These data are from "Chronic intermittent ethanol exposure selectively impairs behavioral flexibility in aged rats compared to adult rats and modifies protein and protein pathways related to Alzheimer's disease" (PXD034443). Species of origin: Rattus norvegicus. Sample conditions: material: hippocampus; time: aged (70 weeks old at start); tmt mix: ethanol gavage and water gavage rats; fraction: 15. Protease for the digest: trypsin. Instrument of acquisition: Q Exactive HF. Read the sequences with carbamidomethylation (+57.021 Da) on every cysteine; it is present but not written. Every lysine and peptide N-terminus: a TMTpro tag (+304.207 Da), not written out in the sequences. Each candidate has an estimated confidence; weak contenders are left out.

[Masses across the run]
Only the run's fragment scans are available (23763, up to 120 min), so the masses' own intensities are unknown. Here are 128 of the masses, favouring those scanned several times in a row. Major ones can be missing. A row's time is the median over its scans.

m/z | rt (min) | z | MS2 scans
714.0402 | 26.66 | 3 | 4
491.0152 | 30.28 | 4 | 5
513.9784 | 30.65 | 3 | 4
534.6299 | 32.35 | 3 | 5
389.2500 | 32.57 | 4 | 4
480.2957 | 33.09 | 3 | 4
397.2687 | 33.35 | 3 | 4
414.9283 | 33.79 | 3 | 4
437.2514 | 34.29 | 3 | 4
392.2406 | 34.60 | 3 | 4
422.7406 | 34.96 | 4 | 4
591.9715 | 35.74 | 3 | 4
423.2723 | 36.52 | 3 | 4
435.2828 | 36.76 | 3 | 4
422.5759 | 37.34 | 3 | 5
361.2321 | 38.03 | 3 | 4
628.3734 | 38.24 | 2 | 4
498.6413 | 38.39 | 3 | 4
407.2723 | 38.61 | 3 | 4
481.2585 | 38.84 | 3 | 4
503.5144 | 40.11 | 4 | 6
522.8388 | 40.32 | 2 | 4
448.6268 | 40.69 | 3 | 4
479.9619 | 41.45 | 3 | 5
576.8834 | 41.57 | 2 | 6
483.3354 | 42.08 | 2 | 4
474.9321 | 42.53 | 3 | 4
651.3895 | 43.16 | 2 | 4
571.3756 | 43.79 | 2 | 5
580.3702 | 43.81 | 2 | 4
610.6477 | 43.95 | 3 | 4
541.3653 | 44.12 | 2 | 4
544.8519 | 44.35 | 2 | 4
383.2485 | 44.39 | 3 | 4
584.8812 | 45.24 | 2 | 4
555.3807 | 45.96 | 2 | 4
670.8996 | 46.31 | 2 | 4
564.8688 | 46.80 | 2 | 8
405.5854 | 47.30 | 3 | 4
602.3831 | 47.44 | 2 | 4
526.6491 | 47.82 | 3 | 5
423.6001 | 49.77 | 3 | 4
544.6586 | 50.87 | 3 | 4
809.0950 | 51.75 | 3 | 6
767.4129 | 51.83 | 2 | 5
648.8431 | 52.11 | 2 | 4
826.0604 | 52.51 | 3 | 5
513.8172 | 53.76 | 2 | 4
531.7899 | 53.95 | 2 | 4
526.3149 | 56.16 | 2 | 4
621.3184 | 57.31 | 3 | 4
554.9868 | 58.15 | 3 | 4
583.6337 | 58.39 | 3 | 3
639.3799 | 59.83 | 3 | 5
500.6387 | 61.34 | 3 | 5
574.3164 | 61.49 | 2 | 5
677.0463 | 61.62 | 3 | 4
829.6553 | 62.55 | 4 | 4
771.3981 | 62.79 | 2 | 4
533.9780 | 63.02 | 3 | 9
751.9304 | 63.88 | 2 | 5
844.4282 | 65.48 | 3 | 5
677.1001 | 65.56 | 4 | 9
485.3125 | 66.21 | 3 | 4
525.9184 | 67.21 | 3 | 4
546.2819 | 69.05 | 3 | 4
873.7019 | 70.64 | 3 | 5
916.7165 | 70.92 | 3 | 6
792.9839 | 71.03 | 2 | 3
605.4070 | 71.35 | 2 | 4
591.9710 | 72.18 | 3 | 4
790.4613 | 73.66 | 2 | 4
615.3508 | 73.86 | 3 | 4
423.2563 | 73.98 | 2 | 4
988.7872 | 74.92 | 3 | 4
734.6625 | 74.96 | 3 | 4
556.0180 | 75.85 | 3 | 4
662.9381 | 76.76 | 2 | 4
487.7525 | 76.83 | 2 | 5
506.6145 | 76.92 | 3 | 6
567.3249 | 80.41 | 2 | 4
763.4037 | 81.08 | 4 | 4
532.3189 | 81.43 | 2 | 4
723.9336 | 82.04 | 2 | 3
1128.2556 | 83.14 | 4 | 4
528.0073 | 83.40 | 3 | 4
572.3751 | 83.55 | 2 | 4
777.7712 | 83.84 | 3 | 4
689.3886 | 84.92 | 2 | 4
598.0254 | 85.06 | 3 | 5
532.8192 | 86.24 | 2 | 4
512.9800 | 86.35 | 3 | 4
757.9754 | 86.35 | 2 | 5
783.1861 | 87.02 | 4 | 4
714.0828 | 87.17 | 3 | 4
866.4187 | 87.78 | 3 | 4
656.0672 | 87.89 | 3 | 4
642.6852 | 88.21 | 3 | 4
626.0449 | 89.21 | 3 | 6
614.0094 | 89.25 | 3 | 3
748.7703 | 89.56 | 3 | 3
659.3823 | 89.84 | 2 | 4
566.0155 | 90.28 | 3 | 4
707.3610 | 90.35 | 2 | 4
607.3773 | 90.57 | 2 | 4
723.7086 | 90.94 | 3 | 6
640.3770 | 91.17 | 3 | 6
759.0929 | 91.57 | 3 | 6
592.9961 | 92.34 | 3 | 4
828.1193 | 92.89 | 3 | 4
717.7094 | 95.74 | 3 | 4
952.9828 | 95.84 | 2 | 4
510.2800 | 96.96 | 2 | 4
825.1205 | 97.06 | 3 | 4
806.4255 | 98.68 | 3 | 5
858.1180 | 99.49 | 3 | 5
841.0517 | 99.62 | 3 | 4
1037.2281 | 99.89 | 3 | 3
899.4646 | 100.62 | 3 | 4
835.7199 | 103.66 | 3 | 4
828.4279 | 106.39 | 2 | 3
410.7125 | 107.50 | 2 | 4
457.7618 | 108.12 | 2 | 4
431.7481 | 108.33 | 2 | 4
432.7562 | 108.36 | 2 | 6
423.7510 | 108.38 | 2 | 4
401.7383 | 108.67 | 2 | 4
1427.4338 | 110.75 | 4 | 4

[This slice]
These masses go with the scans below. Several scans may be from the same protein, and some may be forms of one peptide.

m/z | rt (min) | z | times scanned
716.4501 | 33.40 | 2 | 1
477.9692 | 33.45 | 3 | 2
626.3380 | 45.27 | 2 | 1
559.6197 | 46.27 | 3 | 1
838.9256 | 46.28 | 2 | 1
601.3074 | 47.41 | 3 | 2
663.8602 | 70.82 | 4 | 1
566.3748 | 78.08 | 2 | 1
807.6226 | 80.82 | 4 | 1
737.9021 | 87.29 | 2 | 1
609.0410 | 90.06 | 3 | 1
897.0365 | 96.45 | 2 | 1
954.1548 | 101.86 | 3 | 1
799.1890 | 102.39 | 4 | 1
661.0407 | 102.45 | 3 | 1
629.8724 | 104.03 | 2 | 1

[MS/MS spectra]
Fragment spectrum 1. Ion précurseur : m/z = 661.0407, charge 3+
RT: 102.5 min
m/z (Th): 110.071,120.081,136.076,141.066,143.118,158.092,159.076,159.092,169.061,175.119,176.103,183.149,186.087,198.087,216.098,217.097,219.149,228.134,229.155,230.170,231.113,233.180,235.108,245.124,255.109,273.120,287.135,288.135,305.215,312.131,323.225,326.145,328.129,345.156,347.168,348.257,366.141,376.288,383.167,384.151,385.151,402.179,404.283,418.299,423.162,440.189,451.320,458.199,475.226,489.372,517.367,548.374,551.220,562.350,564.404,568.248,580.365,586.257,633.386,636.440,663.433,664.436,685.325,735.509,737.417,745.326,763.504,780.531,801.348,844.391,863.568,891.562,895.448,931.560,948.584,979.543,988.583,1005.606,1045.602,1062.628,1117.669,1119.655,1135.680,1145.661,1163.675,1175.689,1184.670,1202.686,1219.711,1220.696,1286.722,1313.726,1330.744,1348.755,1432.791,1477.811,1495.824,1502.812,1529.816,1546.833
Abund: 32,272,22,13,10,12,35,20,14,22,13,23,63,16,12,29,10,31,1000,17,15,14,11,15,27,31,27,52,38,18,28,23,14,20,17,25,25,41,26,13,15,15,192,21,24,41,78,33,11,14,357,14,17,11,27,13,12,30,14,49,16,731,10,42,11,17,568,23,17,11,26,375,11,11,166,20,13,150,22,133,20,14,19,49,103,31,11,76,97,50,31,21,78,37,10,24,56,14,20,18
Top hit: VIFVQGGGTGQFSAVPL
Confidence: very high, 99%
Protein: Phosphoserine aminotransferase (Psat1, A0A0G2KAC0)
Peak annotations: 229.155 [y(2)]; 404.283 [b(1)]; 517.367 [b(2)]; 664.436 [b(3)]; 763.504 [b(4)]; 891.562 [b(5)]; 948.584 [b(6)]; 1005.606 [b(7)]; 1062.628 [b(8)]; 1163.675 [b(9)]; 1220.696 [b(10)]; 1348.755 [b(11)]; 1495.824 [b(12)]; 931.560 [b(6)-NH3]; 988.583 [b(7)-NH3]; 1045.602 [b(8)-NH3]; 1145.661 [b(9)-H2O]; 1202.686 [b(10)-H2O]; 1330.744 [b(11)-H2O]; 1477.811 [b(12)-H2O]; 376.288 [a(1)]; 489.372 [a(2)]; 636.440 [a(3)]; 735.509 [a(4)]; 863.568 [a(5)]; 1135.680 [a(9)]; 141.066 [int(GT-H2O)]; 158.092 [int(QG-CO)]; 159.076 [int(GT)]; 186.087 [int(QG)]; 198.087 [int(GGT-H2O)]; 216.098 [int(GGT)]; 217.097 [int(FS-H2O)]; 228.134 [int(VQ)]; 235.108 [int(FS)]; 273.120 [int(GGGT)]; 287.135 [int(TGQ)]; 120.081 [F immonium]; 305.215 [cleaved tag]

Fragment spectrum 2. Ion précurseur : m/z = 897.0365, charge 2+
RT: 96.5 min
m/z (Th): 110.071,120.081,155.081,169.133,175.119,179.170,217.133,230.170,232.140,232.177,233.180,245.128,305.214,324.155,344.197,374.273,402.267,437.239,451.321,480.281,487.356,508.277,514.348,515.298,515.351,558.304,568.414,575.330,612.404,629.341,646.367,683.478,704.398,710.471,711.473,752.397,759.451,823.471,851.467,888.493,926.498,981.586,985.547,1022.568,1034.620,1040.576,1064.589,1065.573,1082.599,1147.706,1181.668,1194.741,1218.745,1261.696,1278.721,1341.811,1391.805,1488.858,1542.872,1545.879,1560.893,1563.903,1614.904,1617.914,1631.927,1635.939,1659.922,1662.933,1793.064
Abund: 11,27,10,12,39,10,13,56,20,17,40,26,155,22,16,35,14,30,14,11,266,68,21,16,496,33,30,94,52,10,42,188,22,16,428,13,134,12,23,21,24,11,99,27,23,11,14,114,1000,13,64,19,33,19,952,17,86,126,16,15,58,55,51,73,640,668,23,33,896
Top hit: PLPVPPELAPFVGR
Confidence: very high, 99%
Protein: BAR/IMD domain-containing adapter protein 2 (Baiap2, Q6GMN2)
Peak annotations: 175.119 [y(1)]; 232.140 [y(2)]; 575.330 [y(5)]; 646.367 [y(6)]; 759.451 [y(7)]; 888.493 [y(8)]; 985.547 [y(9)]; 1082.599 [y(10)]; 1181.668 [y(11)]; 1278.721 [y(12)]; 1391.805 [y(13)]; 402.267 [b(1)]; 515.351 [b(2)]; 612.404 [b(3)]; 711.473 [b(4)]; 1034.620 [b(7)]; 1147.706 [b(8)]; 1218.745 [b(9)]; 558.304 [y(5)-NH3]; 629.341 [y(6)-NH3]; 1064.589 [y(10)-H2O]; 1065.573 [y(10)-NH3]; 1261.696 [y(12)-NH3]; 374.273 [a(1)]; 487.356 [a(2)]; 683.478 [a(4)]; 1793.064 [precursor]; 217.133 [int(PF-CO)]; 245.128 [int(PF)]; 324.155 [int(PPE)]; 344.197 [int(PFV)]; 437.239 [int(PPEL)]; 508.277 [int(PPELA)]; 120.081 [F immonium]; 305.214 [cleaved tag]

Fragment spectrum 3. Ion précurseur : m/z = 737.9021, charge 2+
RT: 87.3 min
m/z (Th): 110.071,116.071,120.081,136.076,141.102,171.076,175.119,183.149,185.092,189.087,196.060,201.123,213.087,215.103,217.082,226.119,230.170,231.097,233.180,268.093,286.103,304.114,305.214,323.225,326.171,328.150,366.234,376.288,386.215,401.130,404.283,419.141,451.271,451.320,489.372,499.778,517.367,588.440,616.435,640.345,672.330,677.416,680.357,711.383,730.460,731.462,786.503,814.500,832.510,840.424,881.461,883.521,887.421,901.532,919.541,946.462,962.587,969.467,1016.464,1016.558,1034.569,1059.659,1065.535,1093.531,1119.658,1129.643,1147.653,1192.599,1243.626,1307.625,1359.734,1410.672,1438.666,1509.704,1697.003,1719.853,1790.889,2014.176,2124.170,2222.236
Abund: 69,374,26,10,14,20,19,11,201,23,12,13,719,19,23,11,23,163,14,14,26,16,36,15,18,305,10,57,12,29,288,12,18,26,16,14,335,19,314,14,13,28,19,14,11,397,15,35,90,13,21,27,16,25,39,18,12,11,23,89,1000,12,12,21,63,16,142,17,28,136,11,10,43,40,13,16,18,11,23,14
Top hit: VIVDTSDLPDP
Confidence: very high, 99%
Protein: TNF receptor-associated factor (Traf3, A0A0G2K7X2)
Peak annotations: 116.071 [y(1)]; 231.097 [y(2)]; 328.150 [y(3)]; 404.283 [b(1)]; 517.367 [b(2)]; 616.435 [b(3)]; 731.462 [b(4)]; 832.510 [b(5)]; 919.541 [b(6)]; 1034.569 [b(7)]; 1147.653 [b(8)]; 1359.734 [b(10)]; 213.087 [y(2)-H2O]; 814.500 [b(5)-H2O]; 901.532 [b(6)-H2O]; 1016.558 [b(7)-H2O]; 1129.643 [b(8)-H2O]; 376.288 [a(1)]; 489.372 [a(2)]; 588.440 [a(3)]; 1119.658 [a(8)]; 171.076 [int(TS-H2O)]; 189.087 [int(TS)]; 215.103 [int(VD)]; 217.082 [int(DT)]; 286.103 [int(DTS-H2O)]; 304.114 [int(DTS)]; 326.171 [int(DLP)]; 419.141 [int(DTSD)]; 305.214 [cleaved tag]

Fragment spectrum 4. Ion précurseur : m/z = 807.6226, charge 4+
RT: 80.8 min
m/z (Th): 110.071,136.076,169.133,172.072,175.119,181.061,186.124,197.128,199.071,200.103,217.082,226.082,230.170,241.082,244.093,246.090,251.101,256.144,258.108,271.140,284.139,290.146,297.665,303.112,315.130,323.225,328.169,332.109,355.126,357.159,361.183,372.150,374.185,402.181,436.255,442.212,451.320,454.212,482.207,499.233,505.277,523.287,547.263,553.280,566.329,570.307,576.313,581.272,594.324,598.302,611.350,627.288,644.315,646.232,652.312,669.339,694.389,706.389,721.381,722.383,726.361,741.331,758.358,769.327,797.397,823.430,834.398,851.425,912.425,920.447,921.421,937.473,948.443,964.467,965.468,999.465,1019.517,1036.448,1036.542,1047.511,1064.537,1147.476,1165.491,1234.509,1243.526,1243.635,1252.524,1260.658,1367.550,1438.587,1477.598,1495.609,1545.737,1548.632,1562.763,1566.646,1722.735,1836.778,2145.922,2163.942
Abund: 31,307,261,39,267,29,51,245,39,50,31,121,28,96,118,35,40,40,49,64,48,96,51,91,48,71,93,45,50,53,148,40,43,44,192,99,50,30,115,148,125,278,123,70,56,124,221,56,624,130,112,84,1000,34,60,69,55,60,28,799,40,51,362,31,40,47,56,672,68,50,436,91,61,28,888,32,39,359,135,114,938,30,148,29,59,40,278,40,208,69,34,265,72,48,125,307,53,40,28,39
Top hit: MSAQENVPVMNGVAGADSEDYNPWADR
Confidence: very high, 99%
Protein: BAR/IMD domain-containing adapter protein 2 (Baiap2, Q6GMN2)
Peak annotations: 175.119 [y(1)]; 290.146 [y(2)]; 361.183 [y(3)]; 547.263 [y(4)]; 644.315 [y(5)]; 758.358 [y(6)]; 921.421 [y(7)]; 1036.448 [y(8)]; 1165.491 [y(9)]; 1252.524 [y(10)]; 1367.550 [y(11)]; 1438.587 [y(12)]; 1495.609 [y(13)]; 1566.646 [y(14)]; 1722.735 [y(16)]; 1836.778 [y(17)]; 2163.942 [y(20)]; 436.255 [b(1)]; 523.287 [b(2)]; 594.324 [b(3)]; 722.383 [b(4)]; 851.425 [b(5)]; 965.468 [b(6)]; 1064.537 [b(7)]; 1260.658 [b(9)]; 1562.763 [b(12)]; 627.288 [y(5)-NH3]; 741.331 [y(6)-NH3]; 1147.476 [y(9)-H2O]; 1234.509 [y(10)-H2O]; 1477.598 [y(13)-H2O]; 1548.632 [y(14)-H2O]; 2145.922 [y(20)-H2O]; 505.277 [b(2)-H2O]; 576.313 [b(3)-H2O]; 834.398 [b(5)-NH3]; 948.443 [b(6)-NH3]; 1047.511 [b(7)-NH3]; 1243.635 [b(9)-NH3]; 1545.737 [b(12)-NH3]; 566.329 [a(3)]; 694.389 [a(4)]; 823.430 [a(5)]; 937.473 [a(6)]; 1036.542 [a(7)]; 169.133 [int(VP-CO)]; 172.072 [int(NG)]; 197.128 [int(VP)]; 199.071 [int(SE-H2O)]; 200.103 [int(AQ)]; 217.082 [int(SE)]; 226.082 [int(EN-H2O)]; 244.093 [int(EN)]; 246.090 [int(MN)]; 256.144 [int(PW-CO)]; 258.108 [int(QE)]; 271.140 [int(NGV)]; 284.139 [int(PW)]; 303.112 [int(MNG)]; 315.130 [int(AGAD)]; 328.169 [int(PVM)]; 332.109 [int(DSE)]; 372.150 [int(QEN)]; 402.181 [int(VMNG)]; 442.212 [int(PVMN)]; 499.233 [int(PVMNG)]; 598.302 [int(PVMNGV)]; 136.076 [Y immonium]

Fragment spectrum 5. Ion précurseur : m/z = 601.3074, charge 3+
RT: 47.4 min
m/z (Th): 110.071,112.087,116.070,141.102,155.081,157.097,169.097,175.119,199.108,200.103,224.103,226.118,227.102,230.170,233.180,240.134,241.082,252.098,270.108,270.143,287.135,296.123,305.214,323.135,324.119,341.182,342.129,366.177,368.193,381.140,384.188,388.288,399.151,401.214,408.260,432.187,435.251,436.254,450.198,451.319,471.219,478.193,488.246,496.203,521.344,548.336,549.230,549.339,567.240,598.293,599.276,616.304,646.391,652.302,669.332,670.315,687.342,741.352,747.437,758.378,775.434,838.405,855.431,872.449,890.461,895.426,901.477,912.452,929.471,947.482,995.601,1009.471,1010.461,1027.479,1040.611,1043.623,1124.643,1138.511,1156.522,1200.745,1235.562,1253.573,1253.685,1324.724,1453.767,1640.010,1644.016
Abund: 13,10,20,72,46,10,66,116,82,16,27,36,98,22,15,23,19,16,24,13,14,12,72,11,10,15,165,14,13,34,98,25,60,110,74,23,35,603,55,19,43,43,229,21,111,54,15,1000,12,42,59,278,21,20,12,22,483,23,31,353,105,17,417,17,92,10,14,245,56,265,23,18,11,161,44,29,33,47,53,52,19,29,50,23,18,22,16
Top hit: MIPEDGPAAQSPER
Confidence: very high, 99%
Protein: 2-oxoglutarate dehydrogenase-like, mitochondrial (Ogdhl, D3ZQD3)
Peak annotations: 175.119 [y(1)]; 401.214 [y(3)]; 488.246 [y(4)]; 616.304 [y(5)]; 687.342 [y(6)]; 758.378 [y(7)]; 855.431 [y(8)]; 912.452 [y(9)]; 1027.479 [y(10)]; 1156.522 [y(11)]; 1253.573 [y(12)]; 436.254 [b(1)]; 549.339 [b(2)]; 646.391 [b(3)]; 775.434 [b(4)]; 890.461 [b(5)]; 947.482 [b(6)]; 287.135 [y(2)-NH3]; 384.188 [y(3)-NH3]; 471.219 [y(4)-NH3]; 598.293 [y(5)-H2O]; 599.276 [y(5)-NH3]; 669.332 [y(6)-H2O]; 670.315 [y(6)-NH3]; 741.352 [y(7)-NH3]; 838.405 [y(8)-NH3]; 895.426 [y(9)-NH3]; 1009.471 [y(10)-H2O]; 1010.461 [y(10)-NH3]; 1138.511 [y(11)-H2O]; 1235.562 [y(12)-H2O]; 872.449 [b(5)-H2O]; 929.471 [b(6)-H2O]; 408.260 [a(1)]; 521.344 [a(2)]; 747.437 [a(4)]; 141.102 [int(PA-CO)]; 155.081 [int(GP)]; 169.097 [int(PA)]; 199.108 [int(PE-CO)]; 200.103 [int(AQ)]; 226.118 [int(GPA)]; 227.102 [int(PE)]; 240.134 [int(PAA)]; 270.108 [int(DGP)]; 324.119 [int(PED-H2O)]; 342.129 [int(PED)]; 368.193 [int(PAAQ)]; 399.151 [int(PEDG)]; 496.203 [int(PEDGP)]; 567.240 [int(PEDGPA)]; 112.087 [R-NH3 immonium]; 305.214 [cleaved tag]

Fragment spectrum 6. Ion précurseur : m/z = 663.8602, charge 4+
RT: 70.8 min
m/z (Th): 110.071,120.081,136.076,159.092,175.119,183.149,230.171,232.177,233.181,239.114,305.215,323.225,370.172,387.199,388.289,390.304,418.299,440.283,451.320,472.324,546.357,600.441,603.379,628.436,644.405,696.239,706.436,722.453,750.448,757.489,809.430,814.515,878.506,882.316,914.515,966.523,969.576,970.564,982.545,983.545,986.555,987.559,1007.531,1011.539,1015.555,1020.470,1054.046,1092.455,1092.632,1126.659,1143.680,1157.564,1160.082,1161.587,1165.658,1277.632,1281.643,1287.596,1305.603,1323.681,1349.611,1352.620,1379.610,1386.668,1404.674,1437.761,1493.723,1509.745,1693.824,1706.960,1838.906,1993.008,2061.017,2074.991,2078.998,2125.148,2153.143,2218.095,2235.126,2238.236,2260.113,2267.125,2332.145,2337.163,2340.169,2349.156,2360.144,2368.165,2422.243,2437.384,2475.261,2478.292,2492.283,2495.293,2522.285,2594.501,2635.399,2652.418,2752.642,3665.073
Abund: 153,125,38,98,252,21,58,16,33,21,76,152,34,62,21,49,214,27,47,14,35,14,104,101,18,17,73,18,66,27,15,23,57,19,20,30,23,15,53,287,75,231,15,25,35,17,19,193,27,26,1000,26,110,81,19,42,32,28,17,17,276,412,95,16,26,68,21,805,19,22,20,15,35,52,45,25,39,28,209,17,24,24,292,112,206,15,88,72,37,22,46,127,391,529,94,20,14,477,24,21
Top hit: no confident match

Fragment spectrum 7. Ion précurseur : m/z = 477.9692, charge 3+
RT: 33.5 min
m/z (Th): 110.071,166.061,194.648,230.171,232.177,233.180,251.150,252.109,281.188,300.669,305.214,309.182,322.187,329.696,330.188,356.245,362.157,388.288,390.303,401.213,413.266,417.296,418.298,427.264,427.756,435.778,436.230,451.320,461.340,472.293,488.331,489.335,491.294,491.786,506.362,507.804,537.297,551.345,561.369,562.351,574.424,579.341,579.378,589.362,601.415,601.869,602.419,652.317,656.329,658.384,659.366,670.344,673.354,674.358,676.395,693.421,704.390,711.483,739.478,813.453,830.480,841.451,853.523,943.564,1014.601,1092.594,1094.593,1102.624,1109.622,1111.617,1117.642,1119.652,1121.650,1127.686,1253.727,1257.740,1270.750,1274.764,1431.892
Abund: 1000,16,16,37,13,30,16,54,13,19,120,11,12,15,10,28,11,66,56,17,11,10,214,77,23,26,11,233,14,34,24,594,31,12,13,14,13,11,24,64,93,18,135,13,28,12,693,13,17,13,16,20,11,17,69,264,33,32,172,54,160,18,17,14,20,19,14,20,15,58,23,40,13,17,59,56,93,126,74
Top hit: IALHNQK
Confidence: very high, 99%
Protein: CREB-regulated transcription coactivator 1 (Crtc1, Q157S1)
Peak annotations: 451.320 [y(1)]; 579.378 [y(2)]; 693.421 [y(3)]; 830.480 [y(4)]; 943.564 [y(5)]; 1014.601 [y(6)]; 507.804 [y(6)^2]; 418.298 [b(1)]; 489.335 [b(2)]; 602.419 [b(3)]; 739.478 [b(4)]; 853.523 [b(5)]; 427.264 [b(5)^2]; 491.294 [b(6)^2]; 561.369 [y(2)-H2O]; 562.351 [y(2)-NH3]; 676.395 [y(3)-NH3]; 813.453 [y(4)-NH3]; 390.303 [a(1)]; 461.340 [a(2)]; 574.424 [a(3)]; 711.483 [a(4)]; 1431.892 [precursor]; 251.150 [int(LH)]; 252.109 [int(HN)]; 322.187 [int(ALH)]; 436.230 [int(ALHN)]; 110.071 [H immonium]; 305.214 [cleaved tag]

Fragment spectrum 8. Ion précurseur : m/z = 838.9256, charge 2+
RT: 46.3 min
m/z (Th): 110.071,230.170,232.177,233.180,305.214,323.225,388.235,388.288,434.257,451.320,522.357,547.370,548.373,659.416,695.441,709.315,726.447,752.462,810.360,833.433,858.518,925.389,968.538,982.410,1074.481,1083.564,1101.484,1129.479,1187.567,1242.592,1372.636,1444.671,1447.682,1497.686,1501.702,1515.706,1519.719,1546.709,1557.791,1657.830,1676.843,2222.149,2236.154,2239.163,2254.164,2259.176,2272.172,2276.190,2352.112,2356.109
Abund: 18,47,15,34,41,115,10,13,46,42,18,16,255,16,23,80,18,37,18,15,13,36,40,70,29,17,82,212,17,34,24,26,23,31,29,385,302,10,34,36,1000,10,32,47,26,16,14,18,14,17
Top hit: ECDESGFPK
Confidence: very high, 99%
Protein: VPS35 endosomal protein-sorting factor-like (Vps35l, Q5XI83)
Peak annotations: 451.320 [y(1)]; 548.373 [y(2)]; 695.441 [y(3)]; 752.462 [y(4)]; 968.538 [y(6)]; 1083.564 [y(7)]; 434.257 [b(1)]; 709.315 [b(3)]; 925.389 [b(5)]; 982.410 [b(6)]; 1129.479 [b(7)]; 1101.484 [a(7)]; 1676.843 [precursor]; 305.214 [cleaved tag]

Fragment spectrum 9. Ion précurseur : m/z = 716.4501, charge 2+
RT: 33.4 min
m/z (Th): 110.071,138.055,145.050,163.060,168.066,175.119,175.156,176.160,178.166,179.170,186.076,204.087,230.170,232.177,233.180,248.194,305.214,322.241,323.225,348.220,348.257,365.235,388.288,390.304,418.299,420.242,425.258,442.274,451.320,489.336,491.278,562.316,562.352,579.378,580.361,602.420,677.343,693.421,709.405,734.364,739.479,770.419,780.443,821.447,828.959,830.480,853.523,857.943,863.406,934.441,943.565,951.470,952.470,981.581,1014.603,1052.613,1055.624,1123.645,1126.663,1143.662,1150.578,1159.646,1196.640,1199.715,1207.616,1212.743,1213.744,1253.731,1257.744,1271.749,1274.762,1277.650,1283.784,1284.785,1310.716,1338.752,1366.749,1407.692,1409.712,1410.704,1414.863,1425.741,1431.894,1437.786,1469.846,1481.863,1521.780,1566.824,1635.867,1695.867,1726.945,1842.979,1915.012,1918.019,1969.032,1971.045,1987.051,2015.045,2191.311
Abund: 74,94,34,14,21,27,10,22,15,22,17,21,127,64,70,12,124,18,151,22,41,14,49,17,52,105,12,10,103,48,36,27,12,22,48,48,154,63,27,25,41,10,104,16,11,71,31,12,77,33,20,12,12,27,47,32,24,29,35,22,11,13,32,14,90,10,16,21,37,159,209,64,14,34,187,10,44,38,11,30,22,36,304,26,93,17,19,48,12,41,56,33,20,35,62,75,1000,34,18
The same neutral mass as scan 7, in a different charge state and at about the same time. The peaks in common include that scan's b(4), b(5), y(1), y(2), y(3), y(4), y(5) and y(6).
Top hit: IALHNQK
Confidence: high, 90%
Protein: CREB-regulated transcription coactivator 1 (Crtc1, Q157S1)
Peak annotations: 451.320 [y(1)]; 579.378 [y(2)]; 693.421 [y(3)]; 830.480 [y(4)]; 943.565 [y(5)]; 1014.603 [y(6)]; 418.299 [b(1)]; 489.336 [b(2)]; 602.420 [b(3)]; 739.479 [b(4)]; 853.523 [b(5)]; 981.581 [b(6)]; 562.352 [y(2)-NH3]; 390.304 [a(1)]; 1431.894 [precursor]; 110.071 [H immonium]; 305.214 [cleaved tag]
Another precursor seems to contribute: DAADGEAKAEEK (3+), giving 491.278 [b(2)]; 562.316 [b(3)]; 580.361 [y(2)]; 677.343 [b(4)]; 709.405 [y(3)]; 734.364 [b(5)]; 780.443 [y(4)]; 863.406 [b(6)]; 934.441 [b(7)]; 1212.743 [y(5)]; 1283.784 [y(6)]; 1366.749 [b(8)]; 1437.786 [b(9)]; 1469.846 [y(8)]; 1566.824 [b(10)]; 1695.867 [b(11)]; 1726.945 [y(11)]

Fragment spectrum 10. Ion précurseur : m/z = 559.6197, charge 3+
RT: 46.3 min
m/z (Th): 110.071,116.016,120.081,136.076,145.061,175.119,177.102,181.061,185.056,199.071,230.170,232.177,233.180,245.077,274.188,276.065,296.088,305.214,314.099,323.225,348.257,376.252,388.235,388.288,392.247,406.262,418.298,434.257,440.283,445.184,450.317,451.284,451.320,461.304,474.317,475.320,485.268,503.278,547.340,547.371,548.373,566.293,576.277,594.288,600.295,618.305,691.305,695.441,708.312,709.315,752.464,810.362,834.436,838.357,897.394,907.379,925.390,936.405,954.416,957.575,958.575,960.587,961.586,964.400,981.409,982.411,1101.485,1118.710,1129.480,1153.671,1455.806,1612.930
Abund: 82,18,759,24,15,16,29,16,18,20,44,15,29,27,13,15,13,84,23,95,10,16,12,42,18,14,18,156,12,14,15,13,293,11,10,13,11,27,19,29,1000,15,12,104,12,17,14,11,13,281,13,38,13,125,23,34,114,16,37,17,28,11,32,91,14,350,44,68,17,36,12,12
The same neutral mass as scan 8, at another charge and at about the same time. The peaks in common include scan 8's b(3), b(5), b(6), b(7), y(1), y(2), y(3) and y(4).
Top hit: ECDESGFPK
Confidence: very high, 99%
Protein: VPS35 endosomal protein-sorting factor-like (Vps35l, Q5XI83)
Peak annotations: 451.320 [y(1)]; 548.373 [y(2)]; 695.441 [y(3)]; 752.464 [y(4)]; 434.257 [b(1)]; 594.288 [b(2)]; 709.315 [b(3)]; 838.357 [b(4)]; 925.390 [b(5)]; 982.411 [b(6)]; 1129.480 [b(7)]; 576.277 [b(2)-H2O]; 691.305 [b(3)-H2O]; 907.379 [b(5)-H2O]; 964.400 [b(6)-H2O]; 406.262 [a(1)]; 566.293 [a(2)]; 810.362 [a(4)]; 897.394 [a(5)]; 954.416 [a(6)]; 1101.485 [a(7)]; 145.061 [int(SG)]; 245.077 [int(DE)]; 276.065 [int(CD)]; 120.081 [F immonium]; 305.214 [cleaved tag]

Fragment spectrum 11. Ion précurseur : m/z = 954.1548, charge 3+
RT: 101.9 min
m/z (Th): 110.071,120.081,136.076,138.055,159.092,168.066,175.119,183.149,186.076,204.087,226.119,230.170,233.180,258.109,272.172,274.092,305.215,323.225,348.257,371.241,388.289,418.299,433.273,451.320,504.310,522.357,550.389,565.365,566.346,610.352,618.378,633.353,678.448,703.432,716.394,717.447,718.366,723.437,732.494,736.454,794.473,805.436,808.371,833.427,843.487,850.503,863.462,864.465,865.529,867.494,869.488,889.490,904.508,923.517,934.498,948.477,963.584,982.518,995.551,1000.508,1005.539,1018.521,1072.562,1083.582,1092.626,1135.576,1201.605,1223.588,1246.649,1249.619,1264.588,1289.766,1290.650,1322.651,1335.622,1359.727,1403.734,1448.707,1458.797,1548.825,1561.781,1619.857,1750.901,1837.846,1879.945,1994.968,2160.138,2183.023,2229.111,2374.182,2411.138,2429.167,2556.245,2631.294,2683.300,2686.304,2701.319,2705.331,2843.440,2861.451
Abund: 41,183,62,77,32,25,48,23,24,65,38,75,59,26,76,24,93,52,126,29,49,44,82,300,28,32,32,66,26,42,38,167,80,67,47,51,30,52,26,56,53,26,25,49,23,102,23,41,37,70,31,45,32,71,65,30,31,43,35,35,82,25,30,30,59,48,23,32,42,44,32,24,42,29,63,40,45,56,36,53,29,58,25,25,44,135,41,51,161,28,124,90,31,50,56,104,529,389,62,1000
Top hit: TFYFAAEN[Deamidated]LQEMNMWLNK selected as M+1
Confidence: low, 50%
Also possible: TFYFAAENLQEMNMWLNK selected as M+2 (very low, 35%)
Protein: Interactor protein for cytohesin exchange factors 1 (Ipcef1, Q80VL0)
Peak annotations for the leading candidate: 451.320 [y(1)]; 565.365 [y(2)]; 678.448 [y(3)]; 716.394 [b(3)]; 863.462 [b(4)]; 934.498 [b(5)]; 1005.539 [b(6)]; 1249.619 [b(8)]; 120.081 [F immonium]; 136.076 [Y immonium]; 159.092 [W immonium]; 305.215 [cleaved tag]; 864.465 [b(4) M+1]

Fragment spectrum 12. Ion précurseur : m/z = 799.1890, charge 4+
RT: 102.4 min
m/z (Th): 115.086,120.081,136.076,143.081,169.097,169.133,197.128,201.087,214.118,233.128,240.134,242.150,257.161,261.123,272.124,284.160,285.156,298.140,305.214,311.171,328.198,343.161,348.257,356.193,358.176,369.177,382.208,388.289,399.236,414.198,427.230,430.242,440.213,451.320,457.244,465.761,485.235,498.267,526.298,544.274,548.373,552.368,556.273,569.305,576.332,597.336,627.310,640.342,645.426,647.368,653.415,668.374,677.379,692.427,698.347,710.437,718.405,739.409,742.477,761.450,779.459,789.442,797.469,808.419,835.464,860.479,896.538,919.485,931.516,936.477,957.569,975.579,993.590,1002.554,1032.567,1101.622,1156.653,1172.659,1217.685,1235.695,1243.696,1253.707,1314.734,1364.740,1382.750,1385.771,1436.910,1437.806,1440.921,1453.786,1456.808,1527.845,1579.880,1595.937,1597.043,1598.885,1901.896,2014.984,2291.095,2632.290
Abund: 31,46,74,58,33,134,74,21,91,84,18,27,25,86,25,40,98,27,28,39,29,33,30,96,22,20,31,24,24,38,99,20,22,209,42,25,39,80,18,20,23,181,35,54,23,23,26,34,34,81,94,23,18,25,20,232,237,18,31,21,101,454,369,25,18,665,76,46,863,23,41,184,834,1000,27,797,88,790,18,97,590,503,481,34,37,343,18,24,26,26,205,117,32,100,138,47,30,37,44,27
Top hit: EAAAAAAAAVAAAAAAAAAAEPYPVSGTTK
Confidence: very high, 98%
Protein: RNA demethylase ALKBH5 (Alkbh5, D3ZKD3)
Peak annotations: 451.320 [y(1)]; 552.368 [y(2)]; 653.415 [y(3)]; 710.437 [y(4)]; 797.469 [y(5)]; 399.236 [y(5)^2]; 896.538 [y(6)]; 993.590 [y(7)]; 1156.653 [y(8)]; 1253.707 [y(9)]; 1382.750 [y(10)]; 1453.786 [y(11)]; 576.332 [b(3)]; 647.368 [b(4)]; 718.405 [b(5)]; 789.442 [b(6)]; 860.479 [b(7)]; 931.516 [b(8)]; 1002.554 [b(9)]; 1101.622 [b(10)]; 1172.659 [b(11)]; 1243.696 [b(12)]; 1314.734 [b(13)]; 1385.771 [b(14)]; 1456.808 [b(15)]; 1527.845 [b(16)]; 1598.885 [b(17)]; 692.427 [y(4)-H2O]; 779.459 [y(5)-H2O]; 975.579 [y(7)-H2O]; 1235.695 [y(9)-H2O]; 1364.740 [y(10)-H2O]; 761.450 [a(6)]; 115.086 [int(AA-CO)]; 143.081 [int(AA)]; 169.133 [int(PV-CO)]; 197.128 [int(PV)]; 201.087 [int(AE)]; 214.118 [int(AAA)]; 233.128 [int(PY-CO)]; 242.150 [int(AAV)]; 261.123 [int(PY)]; 272.124 [int(AAE)]; 284.160 [int(PVS)]; 285.156 [int(AAAA)]; 298.140 [int(AEP)]; 343.161 [int(AAAE)]; 358.176 [int(PYP)]; 369.177 [int(AAEP)]; 457.244 [int(PYPV)]; 544.274 [int(PYPVS)]; 136.076 [Y immonium]; 305.214 [cleaved tag]

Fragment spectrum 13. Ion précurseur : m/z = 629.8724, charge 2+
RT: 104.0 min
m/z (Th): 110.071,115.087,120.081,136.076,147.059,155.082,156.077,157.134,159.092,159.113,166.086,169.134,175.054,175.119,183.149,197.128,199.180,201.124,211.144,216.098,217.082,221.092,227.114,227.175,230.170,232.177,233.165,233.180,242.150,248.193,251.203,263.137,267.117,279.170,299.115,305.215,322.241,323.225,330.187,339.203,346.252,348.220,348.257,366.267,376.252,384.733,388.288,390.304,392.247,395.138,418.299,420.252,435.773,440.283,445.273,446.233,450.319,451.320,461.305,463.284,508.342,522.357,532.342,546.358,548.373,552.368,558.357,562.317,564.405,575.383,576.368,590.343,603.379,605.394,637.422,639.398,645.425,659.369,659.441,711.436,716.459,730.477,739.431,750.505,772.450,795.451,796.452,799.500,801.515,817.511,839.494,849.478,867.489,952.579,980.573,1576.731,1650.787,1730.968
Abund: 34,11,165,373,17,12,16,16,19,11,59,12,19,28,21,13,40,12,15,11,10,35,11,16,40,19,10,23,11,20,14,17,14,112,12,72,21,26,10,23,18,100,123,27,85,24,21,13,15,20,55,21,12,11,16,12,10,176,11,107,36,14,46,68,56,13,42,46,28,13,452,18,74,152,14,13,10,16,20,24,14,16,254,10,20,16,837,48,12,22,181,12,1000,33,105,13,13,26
Top hit: ASLYGAILF
Confidence: very high, 99%
Protein: Trimeric intracellular cation channel type A (Tmem38a, A6ZIQ8)
Peak annotations: 166.086 [y(1)]; 279.170 [y(2)]; 376.252 [b(1)]; 463.284 [b(2)]; 576.368 [b(3)]; 739.431 [b(4)]; 796.452 [b(5)]; 867.489 [b(6)]; 980.573 [b(7)]; 445.273 [b(2)-H2O]; 558.357 [b(3)-H2O]; 849.478 [b(6)-H2O]; 348.257 [a(1)]; 548.373 [a(3)]; 711.436 [a(4)]; 839.494 [a(6)]; 952.579 [a(7)]; 199.180 [int(IL-CO)]; 201.124 [int(SL)]; 221.092 [int(YG)]; 227.175 [int(IL)]; 242.150 [int(GAI)]; 120.081 [F immonium]; 136.076 [Y immonium]; 305.215 [cleaved tag]

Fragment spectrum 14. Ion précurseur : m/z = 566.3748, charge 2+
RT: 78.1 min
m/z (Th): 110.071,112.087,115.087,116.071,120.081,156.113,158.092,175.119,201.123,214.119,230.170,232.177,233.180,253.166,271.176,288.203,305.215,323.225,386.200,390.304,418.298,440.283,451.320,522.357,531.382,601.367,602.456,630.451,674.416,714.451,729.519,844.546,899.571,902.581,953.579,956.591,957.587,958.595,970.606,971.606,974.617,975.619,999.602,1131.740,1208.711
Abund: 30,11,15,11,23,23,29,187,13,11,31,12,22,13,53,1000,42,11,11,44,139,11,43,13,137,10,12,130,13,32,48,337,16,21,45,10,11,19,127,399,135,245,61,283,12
Top hit: LLVVDIR
Confidence: very high, 99%
Protein: TBC1 domain containing kinase (Tbck, A0ABK0M685)
Peak annotations: 175.119 [y(1)]; 288.203 [y(2)]; 601.367 [y(5)]; 714.451 [y(6)]; 418.298 [b(1)]; 531.382 [b(2)]; 630.451 [b(3)]; 729.519 [b(4)]; 844.546 [b(5)]; 158.092 [y(1)-NH3]; 271.176 [y(2)-NH3]; 386.200 [y(3)-NH3]; 390.304 [a(1)]; 602.456 [a(3)]; 1131.740 [precursor]; 112.087 [R-NH3 immonium]; 305.215 [cleaved tag]

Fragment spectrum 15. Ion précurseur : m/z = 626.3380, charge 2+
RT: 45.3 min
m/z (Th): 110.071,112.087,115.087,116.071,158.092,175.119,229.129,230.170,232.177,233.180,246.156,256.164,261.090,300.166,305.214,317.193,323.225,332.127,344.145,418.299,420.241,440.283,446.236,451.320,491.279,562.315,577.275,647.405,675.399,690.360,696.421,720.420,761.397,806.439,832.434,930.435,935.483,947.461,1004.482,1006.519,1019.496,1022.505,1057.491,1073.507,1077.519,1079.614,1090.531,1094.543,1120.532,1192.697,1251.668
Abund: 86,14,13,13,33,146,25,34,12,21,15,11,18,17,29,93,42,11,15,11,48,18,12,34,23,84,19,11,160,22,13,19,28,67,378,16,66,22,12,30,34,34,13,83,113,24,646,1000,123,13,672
Top hit: DAALMEAAR
Confidence: very high, 99%
Protein: Mitochondrial disaggregase (Clpb, Q9WTT2)
Peak annotations: 175.119 [y(1)]; 246.156 [y(2)]; 317.193 [y(3)]; 446.236 [y(4)]; 577.275 [y(5)]; 690.360 [y(6)]; 761.397 [y(7)]; 832.434 [y(8)]; 420.241 [b(1)]; 491.279 [b(2)]; 562.315 [b(3)]; 675.399 [b(4)]; 806.439 [b(5)]; 935.483 [b(6)]; 1006.519 [b(7)]; 158.092 [y(1)-NH3]; 229.129 [y(2)-NH3]; 300.166 [y(3)-NH3]; 647.405 [a(4)]; 1251.668 [precursor]; 256.164 [int(AAL)]; 332.127 [int(MEA)]; 112.087 [R-NH3 immonium]; 305.214 [cleaved tag]

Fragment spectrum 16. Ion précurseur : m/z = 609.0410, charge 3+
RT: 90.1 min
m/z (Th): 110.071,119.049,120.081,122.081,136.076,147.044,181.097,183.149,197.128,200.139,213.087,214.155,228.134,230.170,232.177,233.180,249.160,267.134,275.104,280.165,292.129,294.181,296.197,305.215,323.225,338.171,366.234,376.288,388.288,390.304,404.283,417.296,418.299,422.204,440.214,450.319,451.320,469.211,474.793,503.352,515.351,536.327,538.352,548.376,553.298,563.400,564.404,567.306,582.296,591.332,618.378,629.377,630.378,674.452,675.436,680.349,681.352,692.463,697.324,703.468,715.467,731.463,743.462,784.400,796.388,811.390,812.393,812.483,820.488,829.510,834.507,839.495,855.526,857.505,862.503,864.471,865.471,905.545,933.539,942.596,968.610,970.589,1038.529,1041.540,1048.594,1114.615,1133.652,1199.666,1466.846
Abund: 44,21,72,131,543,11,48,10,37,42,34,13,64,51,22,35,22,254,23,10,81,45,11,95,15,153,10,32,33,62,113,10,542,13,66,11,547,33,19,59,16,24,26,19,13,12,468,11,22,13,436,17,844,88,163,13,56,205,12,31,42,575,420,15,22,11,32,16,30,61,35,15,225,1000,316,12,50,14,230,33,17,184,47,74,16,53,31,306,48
Top hit: LPDINIYQLK
Confidence: very high, 99%
Protein: Histone-lysine N-methyltransferase SMYD3 (Smyd3, Q4V8B9)
Peak annotations: 451.320 [y(1)]; 564.404 [y(2)]; 692.463 [y(3)]; 855.526 [y(4)]; 968.610 [y(5)]; 418.299 [b(1)]; 515.351 [b(2)]; 630.378 [b(3)]; 743.462 [b(4)]; 857.505 [b(5)]; 970.589 [b(6)]; 1133.652 [b(7)]; 674.452 [y(3)-H2O]; 675.436 [y(3)-NH3]; 839.495 [b(5)-H2O]; 390.304 [a(1)]; 715.467 [a(4)]; 829.510 [a(5)]; 942.596 [a(6)]; 200.139 [int(IN-CO)]; 213.087 [int(PD)]; 228.134 [int(IN)]; 292.129 [int(YQ)]; 440.214 [int(PDIN)]; 553.298 [int(PDINI)]; 136.076 [Y immonium]; 305.215 [cleaved tag]

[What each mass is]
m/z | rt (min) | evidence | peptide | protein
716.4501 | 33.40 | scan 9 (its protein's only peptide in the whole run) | IALHNQK | Crtc1 (rests on one peptide)
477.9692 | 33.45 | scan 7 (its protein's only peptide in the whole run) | IALHNQK | Crtc1 (rests on one peptide)
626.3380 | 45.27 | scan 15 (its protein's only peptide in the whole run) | DAALMEAAR | Clpb (rests on one peptide)
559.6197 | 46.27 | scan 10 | ECDESGFPK | Vps35l
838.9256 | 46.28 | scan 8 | ECDESGFPK | Vps35l
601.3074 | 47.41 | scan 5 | MIPEDGPAAQSPER | Ogdhl
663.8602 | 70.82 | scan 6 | unlabelled | -
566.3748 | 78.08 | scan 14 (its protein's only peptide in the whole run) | LLVVDIR | Tbck (rests on one peptide)
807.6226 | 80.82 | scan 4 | MSAQENVPVMNGVAGADSEDYNPWADR | Baiap2
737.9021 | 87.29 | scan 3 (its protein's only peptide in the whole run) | VIVDTSDLPDP | Traf3 (rests on one peptide)
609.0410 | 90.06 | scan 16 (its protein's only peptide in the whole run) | LPDINIYQLK | Smyd3 (rests on one peptide)
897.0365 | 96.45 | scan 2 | PLPVPPELAPFVGR | Baiap2
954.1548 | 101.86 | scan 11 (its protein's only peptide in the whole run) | TFYFAAEN[Deamidated]LQEMNMWLNK selected as M+1 (uncertain) | Ipcef1 (rests on one peptide)
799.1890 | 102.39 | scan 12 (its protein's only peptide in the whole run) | EAAAAAAAAVAAAAAAAAAAEPYPVSGTTK | Alkbh5 (rests on one peptide)
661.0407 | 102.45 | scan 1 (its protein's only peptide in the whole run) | VIFVQGGGTGQFSAVPL | Psat1 (rests on one peptide)
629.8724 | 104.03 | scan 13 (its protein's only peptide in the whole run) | ASLYGAILF | Tmem38a (rests on one peptide)

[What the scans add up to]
- Scans 2 and 4: 2 peptides of BAR/IMD domain-containing adapter protein 2 (Baiap2, Q6GMN2). These scans cover residues 277-317 of its 535 residues.